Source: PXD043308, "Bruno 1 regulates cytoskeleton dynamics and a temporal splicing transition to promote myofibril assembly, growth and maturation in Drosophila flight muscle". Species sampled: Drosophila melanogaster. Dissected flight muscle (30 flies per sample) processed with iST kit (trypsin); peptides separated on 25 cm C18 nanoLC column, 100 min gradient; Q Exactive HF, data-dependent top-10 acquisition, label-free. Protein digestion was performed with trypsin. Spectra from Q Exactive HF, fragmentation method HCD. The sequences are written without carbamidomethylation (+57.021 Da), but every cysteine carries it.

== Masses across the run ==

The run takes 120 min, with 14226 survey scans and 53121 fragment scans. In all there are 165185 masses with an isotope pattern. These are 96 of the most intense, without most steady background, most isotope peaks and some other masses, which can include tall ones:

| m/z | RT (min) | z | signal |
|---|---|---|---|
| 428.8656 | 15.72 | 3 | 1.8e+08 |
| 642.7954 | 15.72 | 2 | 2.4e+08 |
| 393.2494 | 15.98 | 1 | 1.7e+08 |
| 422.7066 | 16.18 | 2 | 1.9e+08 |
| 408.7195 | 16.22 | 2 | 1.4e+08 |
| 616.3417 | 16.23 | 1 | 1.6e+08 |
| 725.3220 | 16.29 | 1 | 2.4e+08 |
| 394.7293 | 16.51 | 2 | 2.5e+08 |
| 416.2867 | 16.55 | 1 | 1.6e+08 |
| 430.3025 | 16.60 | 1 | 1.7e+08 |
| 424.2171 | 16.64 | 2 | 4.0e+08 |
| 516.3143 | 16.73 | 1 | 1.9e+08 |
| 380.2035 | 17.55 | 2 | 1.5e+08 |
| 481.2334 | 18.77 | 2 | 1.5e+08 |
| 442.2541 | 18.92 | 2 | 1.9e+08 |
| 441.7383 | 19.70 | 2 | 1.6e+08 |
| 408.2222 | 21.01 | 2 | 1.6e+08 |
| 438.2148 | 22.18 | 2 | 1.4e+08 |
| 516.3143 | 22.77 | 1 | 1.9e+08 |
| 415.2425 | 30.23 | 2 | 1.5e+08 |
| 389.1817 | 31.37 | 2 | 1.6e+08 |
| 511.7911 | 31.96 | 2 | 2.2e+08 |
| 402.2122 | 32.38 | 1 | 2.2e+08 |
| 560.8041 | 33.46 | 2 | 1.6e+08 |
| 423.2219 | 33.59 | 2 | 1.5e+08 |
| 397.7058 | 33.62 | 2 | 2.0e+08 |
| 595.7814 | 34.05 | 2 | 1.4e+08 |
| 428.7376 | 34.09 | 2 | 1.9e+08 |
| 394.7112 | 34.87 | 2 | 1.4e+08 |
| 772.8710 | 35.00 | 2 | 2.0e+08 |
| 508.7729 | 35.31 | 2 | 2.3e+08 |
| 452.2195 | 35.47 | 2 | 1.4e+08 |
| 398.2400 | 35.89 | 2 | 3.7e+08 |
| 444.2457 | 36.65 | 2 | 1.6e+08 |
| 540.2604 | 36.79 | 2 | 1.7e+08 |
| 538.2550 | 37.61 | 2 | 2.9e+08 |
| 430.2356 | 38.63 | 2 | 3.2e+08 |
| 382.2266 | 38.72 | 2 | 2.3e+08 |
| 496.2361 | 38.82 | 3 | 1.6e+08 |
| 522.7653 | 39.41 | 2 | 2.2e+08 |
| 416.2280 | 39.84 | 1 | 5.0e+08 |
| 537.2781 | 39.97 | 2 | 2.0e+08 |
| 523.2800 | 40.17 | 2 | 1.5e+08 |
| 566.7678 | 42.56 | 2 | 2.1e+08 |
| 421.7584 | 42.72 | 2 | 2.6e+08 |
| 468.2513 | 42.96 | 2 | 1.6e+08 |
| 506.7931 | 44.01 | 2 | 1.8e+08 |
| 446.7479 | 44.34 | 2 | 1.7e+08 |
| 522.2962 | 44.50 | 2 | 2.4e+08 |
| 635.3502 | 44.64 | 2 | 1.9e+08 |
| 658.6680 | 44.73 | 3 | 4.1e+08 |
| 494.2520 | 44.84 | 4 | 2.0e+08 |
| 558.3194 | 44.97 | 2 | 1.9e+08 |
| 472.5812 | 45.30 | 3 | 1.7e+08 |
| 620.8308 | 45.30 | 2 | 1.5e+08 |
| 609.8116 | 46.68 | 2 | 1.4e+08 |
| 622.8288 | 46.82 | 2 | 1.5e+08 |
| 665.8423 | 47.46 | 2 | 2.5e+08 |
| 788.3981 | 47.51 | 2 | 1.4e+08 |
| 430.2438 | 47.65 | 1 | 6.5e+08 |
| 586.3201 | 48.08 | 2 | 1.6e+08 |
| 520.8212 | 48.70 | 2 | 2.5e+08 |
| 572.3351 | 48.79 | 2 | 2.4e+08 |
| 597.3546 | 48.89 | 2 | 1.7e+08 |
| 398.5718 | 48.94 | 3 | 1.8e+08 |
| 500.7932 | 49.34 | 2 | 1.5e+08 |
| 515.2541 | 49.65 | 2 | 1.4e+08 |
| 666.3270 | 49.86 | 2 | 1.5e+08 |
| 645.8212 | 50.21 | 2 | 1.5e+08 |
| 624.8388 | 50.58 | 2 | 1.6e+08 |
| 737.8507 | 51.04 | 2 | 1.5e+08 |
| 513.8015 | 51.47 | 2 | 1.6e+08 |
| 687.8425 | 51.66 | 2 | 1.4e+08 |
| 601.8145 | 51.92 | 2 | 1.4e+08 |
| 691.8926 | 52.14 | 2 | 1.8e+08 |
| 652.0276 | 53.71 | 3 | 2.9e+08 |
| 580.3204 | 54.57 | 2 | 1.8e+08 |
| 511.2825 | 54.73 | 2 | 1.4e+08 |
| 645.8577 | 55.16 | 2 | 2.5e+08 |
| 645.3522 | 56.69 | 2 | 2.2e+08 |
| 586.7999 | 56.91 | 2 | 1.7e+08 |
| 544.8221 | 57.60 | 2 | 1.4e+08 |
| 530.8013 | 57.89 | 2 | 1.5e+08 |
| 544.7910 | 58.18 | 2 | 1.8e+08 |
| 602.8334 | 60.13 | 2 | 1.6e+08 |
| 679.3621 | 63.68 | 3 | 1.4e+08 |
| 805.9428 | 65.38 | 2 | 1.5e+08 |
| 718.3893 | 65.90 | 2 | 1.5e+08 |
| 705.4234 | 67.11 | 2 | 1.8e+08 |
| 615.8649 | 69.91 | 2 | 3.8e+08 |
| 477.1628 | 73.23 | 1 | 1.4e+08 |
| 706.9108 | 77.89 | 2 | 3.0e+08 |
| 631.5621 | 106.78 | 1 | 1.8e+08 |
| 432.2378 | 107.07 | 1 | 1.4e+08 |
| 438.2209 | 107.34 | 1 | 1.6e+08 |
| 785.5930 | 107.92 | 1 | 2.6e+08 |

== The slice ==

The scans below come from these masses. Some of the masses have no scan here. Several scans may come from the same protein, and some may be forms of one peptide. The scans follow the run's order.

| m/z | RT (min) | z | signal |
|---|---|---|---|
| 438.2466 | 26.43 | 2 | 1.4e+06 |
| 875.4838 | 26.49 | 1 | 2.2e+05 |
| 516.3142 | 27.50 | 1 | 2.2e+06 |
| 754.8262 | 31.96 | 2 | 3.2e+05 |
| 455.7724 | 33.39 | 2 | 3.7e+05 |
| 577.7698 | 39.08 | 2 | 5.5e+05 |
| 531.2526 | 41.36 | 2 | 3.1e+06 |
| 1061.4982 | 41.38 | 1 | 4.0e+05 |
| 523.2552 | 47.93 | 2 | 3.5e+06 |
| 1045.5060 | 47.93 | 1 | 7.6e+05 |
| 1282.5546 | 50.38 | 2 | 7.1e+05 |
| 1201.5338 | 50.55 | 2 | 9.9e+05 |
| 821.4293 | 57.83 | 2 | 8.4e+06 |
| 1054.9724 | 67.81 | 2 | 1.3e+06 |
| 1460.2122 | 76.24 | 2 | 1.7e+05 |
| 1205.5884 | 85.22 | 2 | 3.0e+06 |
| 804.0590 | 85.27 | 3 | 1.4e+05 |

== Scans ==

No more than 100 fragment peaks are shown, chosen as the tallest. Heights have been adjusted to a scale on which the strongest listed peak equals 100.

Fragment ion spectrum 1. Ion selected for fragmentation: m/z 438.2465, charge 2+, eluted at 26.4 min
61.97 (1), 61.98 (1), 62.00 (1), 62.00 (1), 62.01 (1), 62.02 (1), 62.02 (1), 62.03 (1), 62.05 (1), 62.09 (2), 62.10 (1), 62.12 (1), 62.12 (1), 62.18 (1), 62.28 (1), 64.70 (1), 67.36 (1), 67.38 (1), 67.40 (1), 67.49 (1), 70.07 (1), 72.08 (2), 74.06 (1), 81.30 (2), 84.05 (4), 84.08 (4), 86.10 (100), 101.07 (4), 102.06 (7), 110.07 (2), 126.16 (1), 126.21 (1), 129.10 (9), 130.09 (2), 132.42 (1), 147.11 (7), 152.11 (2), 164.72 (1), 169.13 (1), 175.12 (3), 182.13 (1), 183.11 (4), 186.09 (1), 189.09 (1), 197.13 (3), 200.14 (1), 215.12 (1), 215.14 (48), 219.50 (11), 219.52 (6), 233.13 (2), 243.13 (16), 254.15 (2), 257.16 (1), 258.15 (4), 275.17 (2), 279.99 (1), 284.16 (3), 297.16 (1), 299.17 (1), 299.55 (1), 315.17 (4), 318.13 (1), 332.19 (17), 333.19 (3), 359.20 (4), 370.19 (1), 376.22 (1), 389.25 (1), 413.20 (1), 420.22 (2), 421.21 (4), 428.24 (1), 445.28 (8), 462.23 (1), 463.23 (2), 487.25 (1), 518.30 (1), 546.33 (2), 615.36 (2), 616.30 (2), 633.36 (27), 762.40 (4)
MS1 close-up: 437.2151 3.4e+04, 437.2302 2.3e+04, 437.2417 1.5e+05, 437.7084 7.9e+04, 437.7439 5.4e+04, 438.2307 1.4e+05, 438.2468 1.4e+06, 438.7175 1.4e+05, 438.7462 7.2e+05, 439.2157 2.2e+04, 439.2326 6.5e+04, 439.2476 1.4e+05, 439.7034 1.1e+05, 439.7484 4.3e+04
Fragment matches: imm(T) (74.06), imm(E-H2O) (84.05), imm(K-NH3) (84.08), imm(L/I) (86.10), imm(Q) (101.07), imm(E) (102.06), y1-H2O+ (129.10), y1-NH3+ (130.09), y1+ (147.11), int. GQ (186.09), int. ST (189.09), a2+ (215.14), b2+ (243.13), y2-H2O+ (257.16), y2-NH3+ (258.15), y2+ (275.17), int. IGQ (299.17), y3-NH3+ (315.17), int. EST (318.13), y3+ (332.19), b4-H2O+ (413.20), y4+ (445.28), y5+ (546.33), y6+ (633.36), y7+ (762.40)
Peptide: LESTIGQK
Match confidence: high
Source protein: 26-29kD-proteinase (CtsK1, Q9V3U6)

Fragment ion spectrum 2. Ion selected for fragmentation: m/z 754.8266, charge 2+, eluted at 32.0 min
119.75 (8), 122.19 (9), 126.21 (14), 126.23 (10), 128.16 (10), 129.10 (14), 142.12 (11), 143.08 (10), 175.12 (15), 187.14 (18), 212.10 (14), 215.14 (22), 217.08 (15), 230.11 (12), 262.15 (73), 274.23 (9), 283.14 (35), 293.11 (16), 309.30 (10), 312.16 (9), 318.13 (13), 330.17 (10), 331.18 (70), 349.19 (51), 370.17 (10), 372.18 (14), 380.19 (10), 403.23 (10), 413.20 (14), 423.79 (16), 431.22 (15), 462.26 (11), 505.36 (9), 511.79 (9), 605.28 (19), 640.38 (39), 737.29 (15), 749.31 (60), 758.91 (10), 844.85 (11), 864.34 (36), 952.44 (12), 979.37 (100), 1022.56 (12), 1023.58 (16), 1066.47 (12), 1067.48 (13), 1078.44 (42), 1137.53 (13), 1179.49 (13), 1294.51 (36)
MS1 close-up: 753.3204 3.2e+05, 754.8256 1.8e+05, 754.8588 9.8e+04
Fragment matches: y1+ (175.12), a2+ (187.14), b2+ (215.14), int. TD (217.08), y2+ (262.15), b3-H2O+ (312.16), int. TDT (318.13), b3+ (330.17), b4-H2O+ (413.20), b4+ (431.22), y8+ (749.31), y9+ (864.34), y10+ (979.37), y11+ (1078.44), y12+ (1179.49), y13+ (1294.51)
Peptide: ITDTVDDGSGNGDSR
Match confidence: high
Source protein: Uncharacterized protein, isoform O (CG6108, M9PDE7)

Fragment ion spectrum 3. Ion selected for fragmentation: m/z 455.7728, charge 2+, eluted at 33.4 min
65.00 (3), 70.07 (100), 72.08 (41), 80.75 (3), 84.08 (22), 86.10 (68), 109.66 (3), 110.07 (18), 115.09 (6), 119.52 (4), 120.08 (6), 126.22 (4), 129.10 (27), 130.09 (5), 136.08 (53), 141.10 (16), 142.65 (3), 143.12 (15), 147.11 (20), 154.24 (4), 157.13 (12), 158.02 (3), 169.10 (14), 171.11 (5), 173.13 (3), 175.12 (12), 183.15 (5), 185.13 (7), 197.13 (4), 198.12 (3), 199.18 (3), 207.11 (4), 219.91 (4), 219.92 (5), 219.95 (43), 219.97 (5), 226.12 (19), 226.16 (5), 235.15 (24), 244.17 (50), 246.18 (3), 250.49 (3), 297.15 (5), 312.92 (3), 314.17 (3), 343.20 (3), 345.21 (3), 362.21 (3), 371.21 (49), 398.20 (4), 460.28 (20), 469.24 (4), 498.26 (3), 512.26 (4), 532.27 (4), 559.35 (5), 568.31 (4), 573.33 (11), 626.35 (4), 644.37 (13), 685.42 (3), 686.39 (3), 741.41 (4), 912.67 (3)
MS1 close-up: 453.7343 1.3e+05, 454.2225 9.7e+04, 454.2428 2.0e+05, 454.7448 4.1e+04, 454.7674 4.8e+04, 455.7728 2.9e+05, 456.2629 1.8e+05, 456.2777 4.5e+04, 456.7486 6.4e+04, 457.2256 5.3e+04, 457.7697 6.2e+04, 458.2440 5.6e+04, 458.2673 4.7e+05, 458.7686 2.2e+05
Fragment matches: imm(P) (70.07), imm(V) (72.08), imm(K-NH3) (84.08), y1-H2O+ (129.10), y1-NH3+ (130.09), y1+ (147.11), a2+ (198.12), b2+ (226.12), y2-H2O+ (226.16), y2+ (244.17), b3+ (297.15), int. ATAV (343.20), b4+ (398.20), b5+ (469.24), b6+ (568.31), y7+ (685.42)
Peptide: PQATAVVPK
Match confidence: high
Source protein: Pupal cuticle protein Edg-84A (Edg84A, P27780)

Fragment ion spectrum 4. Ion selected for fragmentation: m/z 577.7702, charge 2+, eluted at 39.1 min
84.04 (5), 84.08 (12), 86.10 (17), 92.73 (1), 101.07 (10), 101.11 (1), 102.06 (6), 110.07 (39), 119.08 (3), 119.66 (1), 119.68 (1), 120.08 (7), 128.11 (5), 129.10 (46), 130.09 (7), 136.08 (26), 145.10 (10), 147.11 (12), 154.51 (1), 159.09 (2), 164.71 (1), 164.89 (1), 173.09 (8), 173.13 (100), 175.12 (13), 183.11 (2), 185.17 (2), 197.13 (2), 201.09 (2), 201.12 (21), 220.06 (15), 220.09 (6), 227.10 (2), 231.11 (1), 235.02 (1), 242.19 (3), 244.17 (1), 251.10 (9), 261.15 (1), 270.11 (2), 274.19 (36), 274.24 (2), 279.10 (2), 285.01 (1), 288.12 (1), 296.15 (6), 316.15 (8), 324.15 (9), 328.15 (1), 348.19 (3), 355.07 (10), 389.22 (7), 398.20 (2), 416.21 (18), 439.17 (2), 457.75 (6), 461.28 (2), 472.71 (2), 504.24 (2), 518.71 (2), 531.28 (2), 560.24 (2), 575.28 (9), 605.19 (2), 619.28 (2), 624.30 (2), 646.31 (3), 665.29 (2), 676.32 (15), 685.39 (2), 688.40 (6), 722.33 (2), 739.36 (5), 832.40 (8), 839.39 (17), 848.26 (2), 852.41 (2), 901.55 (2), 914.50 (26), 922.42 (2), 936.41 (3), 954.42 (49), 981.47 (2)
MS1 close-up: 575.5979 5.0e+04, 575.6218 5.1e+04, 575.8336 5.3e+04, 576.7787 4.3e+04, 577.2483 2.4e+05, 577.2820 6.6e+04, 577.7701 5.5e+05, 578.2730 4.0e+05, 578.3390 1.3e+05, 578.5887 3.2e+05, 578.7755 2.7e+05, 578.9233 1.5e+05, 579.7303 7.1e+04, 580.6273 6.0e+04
Fragment matches: imm(Y) (136.08), int. TA-CO (145.10), int. TA (173.09), a2+ (173.13), y1+ (175.12), b2-H2O+ (183.11), b2+ (201.12), int. DY-CO (251.10), int. TAD-H2O (270.11), y2+ (274.19), int. DY (279.10), int. TAD (288.12), b3+ (316.15), y3+ (389.22), y4+ (504.24), y5+ (575.28), y6+ (676.32), y7+ (839.39), y8-H2O+ (936.41), y8+ (954.42)
Peptide: TVDYTADDVR
Match confidence: high
Source protein: Pupal cuticle protein Edg-84A (Edg84A, P27780)

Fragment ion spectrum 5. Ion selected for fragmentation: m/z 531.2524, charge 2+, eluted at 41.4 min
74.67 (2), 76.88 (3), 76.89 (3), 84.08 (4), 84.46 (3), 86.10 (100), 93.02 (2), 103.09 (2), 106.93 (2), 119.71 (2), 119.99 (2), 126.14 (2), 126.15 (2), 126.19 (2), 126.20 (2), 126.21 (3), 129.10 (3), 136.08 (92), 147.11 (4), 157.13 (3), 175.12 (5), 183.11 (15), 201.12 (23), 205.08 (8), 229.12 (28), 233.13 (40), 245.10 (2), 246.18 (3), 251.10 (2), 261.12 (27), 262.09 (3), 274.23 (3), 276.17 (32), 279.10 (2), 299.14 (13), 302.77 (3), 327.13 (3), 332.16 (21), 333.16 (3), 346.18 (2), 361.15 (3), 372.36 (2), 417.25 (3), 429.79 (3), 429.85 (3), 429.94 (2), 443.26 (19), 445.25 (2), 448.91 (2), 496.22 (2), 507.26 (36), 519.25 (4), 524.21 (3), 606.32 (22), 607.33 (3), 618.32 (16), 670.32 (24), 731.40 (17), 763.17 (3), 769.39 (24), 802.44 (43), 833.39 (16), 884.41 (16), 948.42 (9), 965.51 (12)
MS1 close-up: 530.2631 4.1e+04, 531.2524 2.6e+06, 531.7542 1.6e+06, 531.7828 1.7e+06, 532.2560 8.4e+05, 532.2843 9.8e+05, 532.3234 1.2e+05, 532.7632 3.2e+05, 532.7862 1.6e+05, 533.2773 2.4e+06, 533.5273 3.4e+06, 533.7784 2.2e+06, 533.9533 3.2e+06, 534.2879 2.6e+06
Fragment matches: imm(K-NH3) (84.08), imm(L/I) (86.10), y1-H2O+ (129.10), imm(Y) (136.08), y1+ (147.11), a2+ (201.12), b2+ (229.12), y2+ (246.18), int. DY-CO (251.10), int. GGM(+15.99) (262.09), int. DY (279.10), int. YY-CO (299.14), int. YY (327.13), y5-CH4SO+ (443.26), y5+ (507.26), y6-CH4SO+ (606.32), y6+ (670.32), y7-CH4SO+ (769.39), y7+ (833.39), y8+ (948.42)
Peptide: IDYYGGM(+15.99)VK
Match confidence: high
Source protein: 26-29kD-proteinase (CtsK1, Q9V3U6)

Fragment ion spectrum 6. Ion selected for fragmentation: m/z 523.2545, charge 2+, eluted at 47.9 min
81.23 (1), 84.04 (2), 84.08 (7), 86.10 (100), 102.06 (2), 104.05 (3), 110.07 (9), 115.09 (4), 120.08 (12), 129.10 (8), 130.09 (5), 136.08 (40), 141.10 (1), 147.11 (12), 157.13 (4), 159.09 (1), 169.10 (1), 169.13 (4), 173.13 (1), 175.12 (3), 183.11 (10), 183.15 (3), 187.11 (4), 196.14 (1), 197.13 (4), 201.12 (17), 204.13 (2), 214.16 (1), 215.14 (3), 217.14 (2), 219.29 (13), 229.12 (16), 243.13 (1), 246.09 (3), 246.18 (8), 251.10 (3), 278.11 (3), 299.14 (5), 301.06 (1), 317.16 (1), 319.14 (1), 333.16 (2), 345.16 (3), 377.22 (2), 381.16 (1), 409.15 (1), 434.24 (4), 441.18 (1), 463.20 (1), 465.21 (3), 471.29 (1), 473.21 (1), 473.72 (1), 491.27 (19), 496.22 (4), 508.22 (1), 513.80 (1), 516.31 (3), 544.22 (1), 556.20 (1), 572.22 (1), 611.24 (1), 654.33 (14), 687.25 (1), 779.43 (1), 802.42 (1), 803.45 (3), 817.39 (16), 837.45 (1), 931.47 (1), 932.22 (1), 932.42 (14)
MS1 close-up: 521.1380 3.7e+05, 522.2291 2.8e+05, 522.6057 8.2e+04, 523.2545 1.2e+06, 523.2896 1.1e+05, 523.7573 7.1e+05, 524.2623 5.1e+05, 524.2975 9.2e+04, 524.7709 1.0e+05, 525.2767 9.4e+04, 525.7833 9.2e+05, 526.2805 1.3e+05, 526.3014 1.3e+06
Against scan 5, the neutral mass is about 16.00 Da lighter. The peaks in common include scan 5's b2+, y1+ and y2+. Shifted by that mass: scan 5's y5+ to 491.27, y6+ to 654.33, y7+ to 817.39, y8+ to 932.42.
Fragment matches: imm(K-NH3) (84.08), imm(L/I) (86.10), imm(M) (104.05), y1-H2O+ (129.10), y1-NH3+ (130.09), imm(Y) (136.08), y1+ (147.11), a2+ (201.12), b2+ (229.12), int. GGM (246.09), y2+ (246.18), int. YGG (278.11), int. GGMV (345.16), y3+ (377.22), int. YGGM (409.15), y4+ (434.24), int. YYGG (441.18), y5+ (491.27), y6+ (654.33), y7+ (817.39), y8+ (932.42)
Peptide: IDYYGGMVK
Match confidence: high
Source protein: 26-29kD-proteinase (CtsK1, Q9V3U6)

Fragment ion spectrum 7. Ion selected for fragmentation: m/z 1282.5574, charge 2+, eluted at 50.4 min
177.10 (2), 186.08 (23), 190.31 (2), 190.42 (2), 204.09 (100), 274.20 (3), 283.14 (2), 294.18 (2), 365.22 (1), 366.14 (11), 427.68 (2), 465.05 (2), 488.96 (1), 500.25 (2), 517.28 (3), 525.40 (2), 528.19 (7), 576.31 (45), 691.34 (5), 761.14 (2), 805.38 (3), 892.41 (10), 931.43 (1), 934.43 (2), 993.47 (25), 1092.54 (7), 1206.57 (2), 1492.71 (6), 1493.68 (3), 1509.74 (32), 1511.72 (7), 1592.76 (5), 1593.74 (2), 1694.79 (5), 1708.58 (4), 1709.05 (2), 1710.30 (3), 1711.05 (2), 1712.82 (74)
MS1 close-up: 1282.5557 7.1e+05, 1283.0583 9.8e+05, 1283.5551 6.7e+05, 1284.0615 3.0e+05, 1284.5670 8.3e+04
Fragment matches: a2+ (177.10), oxonium HexNAc-H2O (186.08), oxonium HexNAc (204.09), int. PNA (283.14), y2+ (294.18), y3+ (365.22), oxonium HexHexNAc (366.14), b5-NH3+ (500.25), b5+ (517.28), oxonium Hex2HexNAc (528.19), y5+ (576.31), y6+ (691.34), y7+ (805.38), y8+ (892.41), b9+ (934.43), y9+ (993.47), y10+ (1092.54), y11+ (1206.57), Y0+ (1509.74), Y1+ (1712.82)
Peptide: GFVN(+1054.37)VTSNDPNAFK
Match confidence: fairly high
Source protein: 26-29kD-proteinase (CtsK1, Q9V3U6)

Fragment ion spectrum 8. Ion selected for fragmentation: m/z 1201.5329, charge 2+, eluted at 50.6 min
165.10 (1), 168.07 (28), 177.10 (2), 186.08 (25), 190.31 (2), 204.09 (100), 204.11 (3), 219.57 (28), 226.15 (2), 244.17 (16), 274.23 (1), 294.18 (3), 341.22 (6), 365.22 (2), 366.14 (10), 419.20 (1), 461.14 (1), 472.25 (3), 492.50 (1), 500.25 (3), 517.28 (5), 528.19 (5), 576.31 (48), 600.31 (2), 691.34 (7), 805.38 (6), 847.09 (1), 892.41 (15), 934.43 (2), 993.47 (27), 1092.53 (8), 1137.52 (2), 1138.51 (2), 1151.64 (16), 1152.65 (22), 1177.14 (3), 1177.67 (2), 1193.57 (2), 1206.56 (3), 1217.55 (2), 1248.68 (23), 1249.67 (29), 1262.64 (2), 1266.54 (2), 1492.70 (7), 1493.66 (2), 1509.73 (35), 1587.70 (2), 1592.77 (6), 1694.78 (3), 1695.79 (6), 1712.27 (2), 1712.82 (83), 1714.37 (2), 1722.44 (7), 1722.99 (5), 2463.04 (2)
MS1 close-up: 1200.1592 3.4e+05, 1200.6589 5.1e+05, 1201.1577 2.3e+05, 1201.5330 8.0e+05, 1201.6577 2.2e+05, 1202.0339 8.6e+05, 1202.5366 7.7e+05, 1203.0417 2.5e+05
Fragment matches: oxonium HexNAc-2H2O (168.07), a2+ (177.10), oxonium HexNAc-H2O (186.08), oxonium HexNAc (204.09), y2+ (294.18), y3+ (365.22), oxonium HexHexNAc (366.14), b5-NH3+ (500.25), b5+ (517.28), oxonium Hex2HexNAc (528.19), y5+ (576.31), b6-H2O+ (600.31), y6+ (691.34), y7+ (805.38), y8+ (892.41), b9+ (934.43), y9+ (993.47), y10+ (1092.53), Y0+ (1509.73), Y1+ (1712.82)
Peptide: GFVN(+892.32)VTSNDPNAFK
Match confidence: fairly high
Source protein: 26-29kD-proteinase (CtsK1, Q9V3U6)

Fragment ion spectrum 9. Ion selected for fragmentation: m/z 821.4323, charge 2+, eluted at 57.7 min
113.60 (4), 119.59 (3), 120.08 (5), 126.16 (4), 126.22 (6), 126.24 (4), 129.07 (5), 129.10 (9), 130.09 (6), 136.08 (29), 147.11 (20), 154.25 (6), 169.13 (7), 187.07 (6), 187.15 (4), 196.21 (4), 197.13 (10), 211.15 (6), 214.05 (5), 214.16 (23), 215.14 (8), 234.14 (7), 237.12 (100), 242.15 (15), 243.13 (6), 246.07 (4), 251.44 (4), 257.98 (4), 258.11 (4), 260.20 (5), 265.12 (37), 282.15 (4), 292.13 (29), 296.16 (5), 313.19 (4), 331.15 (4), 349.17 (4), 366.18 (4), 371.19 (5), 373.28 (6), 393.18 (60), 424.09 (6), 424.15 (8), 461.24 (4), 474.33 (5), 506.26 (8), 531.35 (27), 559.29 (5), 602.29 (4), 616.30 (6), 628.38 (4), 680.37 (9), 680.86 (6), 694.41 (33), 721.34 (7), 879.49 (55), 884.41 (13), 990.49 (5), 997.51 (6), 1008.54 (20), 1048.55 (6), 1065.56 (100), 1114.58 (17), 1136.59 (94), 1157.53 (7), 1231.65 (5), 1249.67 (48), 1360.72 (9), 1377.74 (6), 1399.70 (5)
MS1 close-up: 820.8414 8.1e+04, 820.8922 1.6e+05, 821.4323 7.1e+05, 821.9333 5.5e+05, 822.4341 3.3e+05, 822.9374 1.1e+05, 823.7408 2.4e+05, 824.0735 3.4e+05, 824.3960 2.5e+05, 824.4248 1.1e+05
Fragment matches: int. AG (129.07), y1-H2O+ (129.10), y1-NH3+ (130.09), imm(Y) (136.08), y1+ (147.11), int. GE (187.07), int. TL-CO (187.15), int. TL-H2O (197.13), int. QL-CO (214.16), int. TL (215.14), a2+ (237.12), int. QL (242.15), int. AGE (258.11), y2+ (260.20), b2+ (265.12), int. YQ (292.13), int. QLA (313.19), int. LAGE (371.19), y3+ (373.28), b3+ (393.18), y4+ (474.33), b4+ (506.26), y5+ (531.35), b5-H2O+ (559.29), y13-H2O++ (680.37), y13-NH3++ (680.86), y6+ (694.41), y8+ (879.49), y9+ (1008.54), y10+ (1065.56), y11+ (1136.59), y12+ (1249.67), y13-NH3+ (1360.72), y13+ (1377.74)
Peptide: TYQLAGEGQYGTLLK
Match confidence: high
Source protein: 26-29kD-proteinase (CtsK1, Q9V3U6)

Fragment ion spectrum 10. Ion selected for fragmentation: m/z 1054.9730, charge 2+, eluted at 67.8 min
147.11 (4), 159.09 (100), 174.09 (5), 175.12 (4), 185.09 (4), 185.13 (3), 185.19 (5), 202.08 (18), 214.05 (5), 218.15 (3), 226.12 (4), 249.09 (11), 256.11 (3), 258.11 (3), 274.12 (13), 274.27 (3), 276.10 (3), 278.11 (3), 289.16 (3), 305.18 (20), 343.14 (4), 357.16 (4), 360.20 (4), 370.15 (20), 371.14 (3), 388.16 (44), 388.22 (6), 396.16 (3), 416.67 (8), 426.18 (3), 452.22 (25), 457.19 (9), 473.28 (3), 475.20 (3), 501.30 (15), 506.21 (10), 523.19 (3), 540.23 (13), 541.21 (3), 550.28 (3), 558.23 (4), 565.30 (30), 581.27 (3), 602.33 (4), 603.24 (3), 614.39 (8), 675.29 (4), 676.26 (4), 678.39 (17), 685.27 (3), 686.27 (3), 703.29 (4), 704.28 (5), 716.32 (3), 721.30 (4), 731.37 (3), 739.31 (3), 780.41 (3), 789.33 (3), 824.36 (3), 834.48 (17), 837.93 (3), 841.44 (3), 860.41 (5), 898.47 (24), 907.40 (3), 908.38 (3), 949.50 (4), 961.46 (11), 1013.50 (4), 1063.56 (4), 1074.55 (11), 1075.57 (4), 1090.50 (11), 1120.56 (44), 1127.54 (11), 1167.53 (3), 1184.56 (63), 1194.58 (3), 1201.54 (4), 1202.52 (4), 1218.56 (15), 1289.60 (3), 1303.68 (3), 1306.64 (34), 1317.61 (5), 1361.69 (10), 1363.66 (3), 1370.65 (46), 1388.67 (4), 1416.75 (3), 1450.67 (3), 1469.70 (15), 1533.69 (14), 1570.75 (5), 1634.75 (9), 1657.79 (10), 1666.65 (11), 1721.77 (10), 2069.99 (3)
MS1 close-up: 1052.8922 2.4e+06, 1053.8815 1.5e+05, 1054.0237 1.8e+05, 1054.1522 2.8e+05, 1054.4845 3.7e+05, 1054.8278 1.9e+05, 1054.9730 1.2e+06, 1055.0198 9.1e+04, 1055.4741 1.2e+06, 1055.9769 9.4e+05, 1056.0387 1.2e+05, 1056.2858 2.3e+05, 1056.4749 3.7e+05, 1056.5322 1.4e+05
Fragment matches: y1+ (147.11), imm(W) (159.09), a2+ (174.09), b2+ (202.08), y2+ (218.15), int. SW-H2O (256.11), int. SW (274.12), y3+ (305.18), b3-H2O+ (370.15), b3-NH3+ (371.14), b3+ (388.16), y4+ (452.22), b4-H2O+ (457.19), b4+ (475.20), y5-CH4SO+ (501.30), b5-H2O+ (558.23), y5+ (565.30), y6-CH4SO+ (614.39), y6+ (678.39), b6-H2O+ (721.30), b6+ (739.31), y8-CH4SO+ (834.48), y7+ (841.44), y8+ (898.47), y9-CH4SO+ (949.50), y9+ (1013.50), y11-CH4SO+ (1120.56), y10+ (1127.54), y11-NH3+ (1167.53), y11+ (1184.56), y12-CH4SO+ (1306.64), y12+ (1370.65), y13+ (1533.69), y14-CH4SO+ (1570.75), y14+ (1634.75), y15-CH4SO+ (1657.79), y15+ (1721.77)
Peptide: NSWSTYWGNDGYILM(+15.99)SAK
Match confidence: high
Source protein: 26-29kD-proteinase (CtsK1, Q9V3U6)
Likely also present: TM(+15.99)FLDTQHPQGEAGLEAVQETEEELANR/3 at m/z 1053.83, with y1+ (175.12), b2+ (249.09), y2+ (289.16), y3+ (360.20), b3+ (396.16), y4+ (473.28), y5+ (602.33), y6+ (731.37), y7+ (860.41), y8+ (961.46), y9+ (1090.50), y10+ (1218.56), y12+ (1388.67)

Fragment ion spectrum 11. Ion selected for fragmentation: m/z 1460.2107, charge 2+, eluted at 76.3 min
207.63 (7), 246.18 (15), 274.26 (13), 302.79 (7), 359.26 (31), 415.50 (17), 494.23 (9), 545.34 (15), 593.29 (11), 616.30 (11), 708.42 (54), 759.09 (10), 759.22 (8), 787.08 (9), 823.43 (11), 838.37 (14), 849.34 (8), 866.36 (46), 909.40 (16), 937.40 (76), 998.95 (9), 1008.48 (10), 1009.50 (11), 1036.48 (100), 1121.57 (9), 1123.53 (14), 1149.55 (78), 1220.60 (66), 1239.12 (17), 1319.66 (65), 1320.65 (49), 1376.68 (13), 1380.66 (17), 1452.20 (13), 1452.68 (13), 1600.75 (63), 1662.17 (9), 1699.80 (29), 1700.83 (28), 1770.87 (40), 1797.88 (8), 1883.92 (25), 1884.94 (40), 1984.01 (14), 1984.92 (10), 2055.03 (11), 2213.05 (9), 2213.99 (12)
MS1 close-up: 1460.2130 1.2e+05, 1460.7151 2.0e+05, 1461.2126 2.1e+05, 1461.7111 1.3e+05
Fragment matches: y2+ (246.18), y3+ (359.26), y4+ (545.34), y5+ (708.42), y6+ (823.43), a8+ (838.37), b8-NH3+ (849.34), b8+ (866.36), a9+ (909.40), b9+ (937.40), a10+ (1008.48), y8+ (1009.50), b10+ (1036.48), y9+ (1123.53), b11+ (1149.55), b12+ (1220.60), b13+ (1319.66), b14+ (1376.68), y12+ (1380.66), y14+ (1600.75), y16+ (1770.87), y17+ (1883.92), y17+ isotope (1884.94)
Peptide: NDVDGLDHAVLAVGYGSINGEDYWLVK
Match confidence: high
Source protein: 26-29kD-proteinase (CtsK1, Q9V3U6)

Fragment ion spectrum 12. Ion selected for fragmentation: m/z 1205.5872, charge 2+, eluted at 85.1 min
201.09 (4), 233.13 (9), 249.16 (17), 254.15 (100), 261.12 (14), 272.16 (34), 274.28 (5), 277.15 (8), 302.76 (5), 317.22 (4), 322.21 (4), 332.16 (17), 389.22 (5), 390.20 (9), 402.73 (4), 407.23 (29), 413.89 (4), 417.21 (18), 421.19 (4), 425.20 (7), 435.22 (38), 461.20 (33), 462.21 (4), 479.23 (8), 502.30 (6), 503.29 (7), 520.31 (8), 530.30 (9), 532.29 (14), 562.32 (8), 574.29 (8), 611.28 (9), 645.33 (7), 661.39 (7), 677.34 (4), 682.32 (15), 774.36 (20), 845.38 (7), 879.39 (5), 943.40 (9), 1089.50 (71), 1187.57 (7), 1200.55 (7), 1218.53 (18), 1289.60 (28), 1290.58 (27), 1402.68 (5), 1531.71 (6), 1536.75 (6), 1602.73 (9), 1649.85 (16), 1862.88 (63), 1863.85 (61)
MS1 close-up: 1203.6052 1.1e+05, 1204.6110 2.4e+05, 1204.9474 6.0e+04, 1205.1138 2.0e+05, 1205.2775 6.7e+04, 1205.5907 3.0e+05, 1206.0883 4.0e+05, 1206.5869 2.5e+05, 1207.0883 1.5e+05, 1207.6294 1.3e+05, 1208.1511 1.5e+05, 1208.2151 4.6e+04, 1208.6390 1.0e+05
Fragment matches: int. PY-CO (233.13), int. LY-CO (249.16), b3-H2O+ (254.15), int. PY (261.12), b3+ (272.16), int. LY (277.15), int. PYA (332.16), a4+ (407.23), b4-H2O+ (417.21), y3+ (425.20), b4+ (435.22), int. PYAE (461.20), int. PFYA (479.23), b5-H2O+ (530.30), int. PYAEI (574.29), y4+ (611.28), y5+ (682.32), y6+ (845.38), y8+ (1089.50), y9-H2O+ (1200.55), y9+ (1218.53), y11+ (1402.68), y12+ (1531.71), y13+ (1602.73), y15+ (1862.88)
Peptide: GTLYIPYAEIAEPFYAWYDK
Match confidence: high
Source protein: 26-29kD-proteinase (CtsK1, Q9V3U6)

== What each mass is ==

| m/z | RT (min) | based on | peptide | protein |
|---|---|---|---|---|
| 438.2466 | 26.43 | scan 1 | LESTIGQK | CtsK1 |
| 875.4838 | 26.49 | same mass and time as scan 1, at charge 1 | LESTIGQK | CtsK1 |
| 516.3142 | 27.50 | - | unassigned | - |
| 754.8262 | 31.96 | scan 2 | ITDTVDDGSGNGDSR | Uncharacterized protein, isoform O (M9PDE7) |
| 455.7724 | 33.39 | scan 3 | PQATAVVPK | Edg84A |
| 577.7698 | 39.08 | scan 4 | TVDYTADDVR | Edg84A |
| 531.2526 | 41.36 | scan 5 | IDYYGGM(+15.99)VK | CtsK1 |
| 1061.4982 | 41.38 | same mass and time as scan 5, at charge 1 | IDYYGGM(+15.99)VK | CtsK1 |
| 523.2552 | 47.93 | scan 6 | IDYYGGMVK | CtsK1 |
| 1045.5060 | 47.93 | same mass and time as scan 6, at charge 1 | IDYYGGMVK | CtsK1 |
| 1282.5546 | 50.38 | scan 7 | GFVN(+1054.37)VTSNDPNAFK | CtsK1 |
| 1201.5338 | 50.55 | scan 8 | GFVN(+892.32)VTSNDPNAFK | CtsK1 |
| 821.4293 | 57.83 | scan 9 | TYQLAGEGQYGTLLK | CtsK1 |
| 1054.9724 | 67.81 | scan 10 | NSWSTYWGNDGYILM(+15.99)SAK | CtsK1 |
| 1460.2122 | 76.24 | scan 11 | NDVDGLDHAVLAVGYGSINGEDYWLVK | CtsK1 |
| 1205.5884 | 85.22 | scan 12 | GTLYIPYAEIAEPFYAWYDK | CtsK1 |
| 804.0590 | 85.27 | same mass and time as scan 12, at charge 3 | GTLYIPYAEIAEPFYAWYDK | CtsK1 |

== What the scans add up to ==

- Scans 1, 5, 6, 7, 8, 9, 10, 11 and 12: 7 peptides of 26-29kD-proteinase (CtsK1, Q9V3U6). These scans cover residues 33-52, 59-82, 138-145, 442-455 and 490-534 of its 549 residues.
- Scans 3 and 4: 2 peptides of Pupal cuticle protein Edg-84A (Edg84A, P27780). These scans cover residues 78-87 and 107-115 of its 188 residues.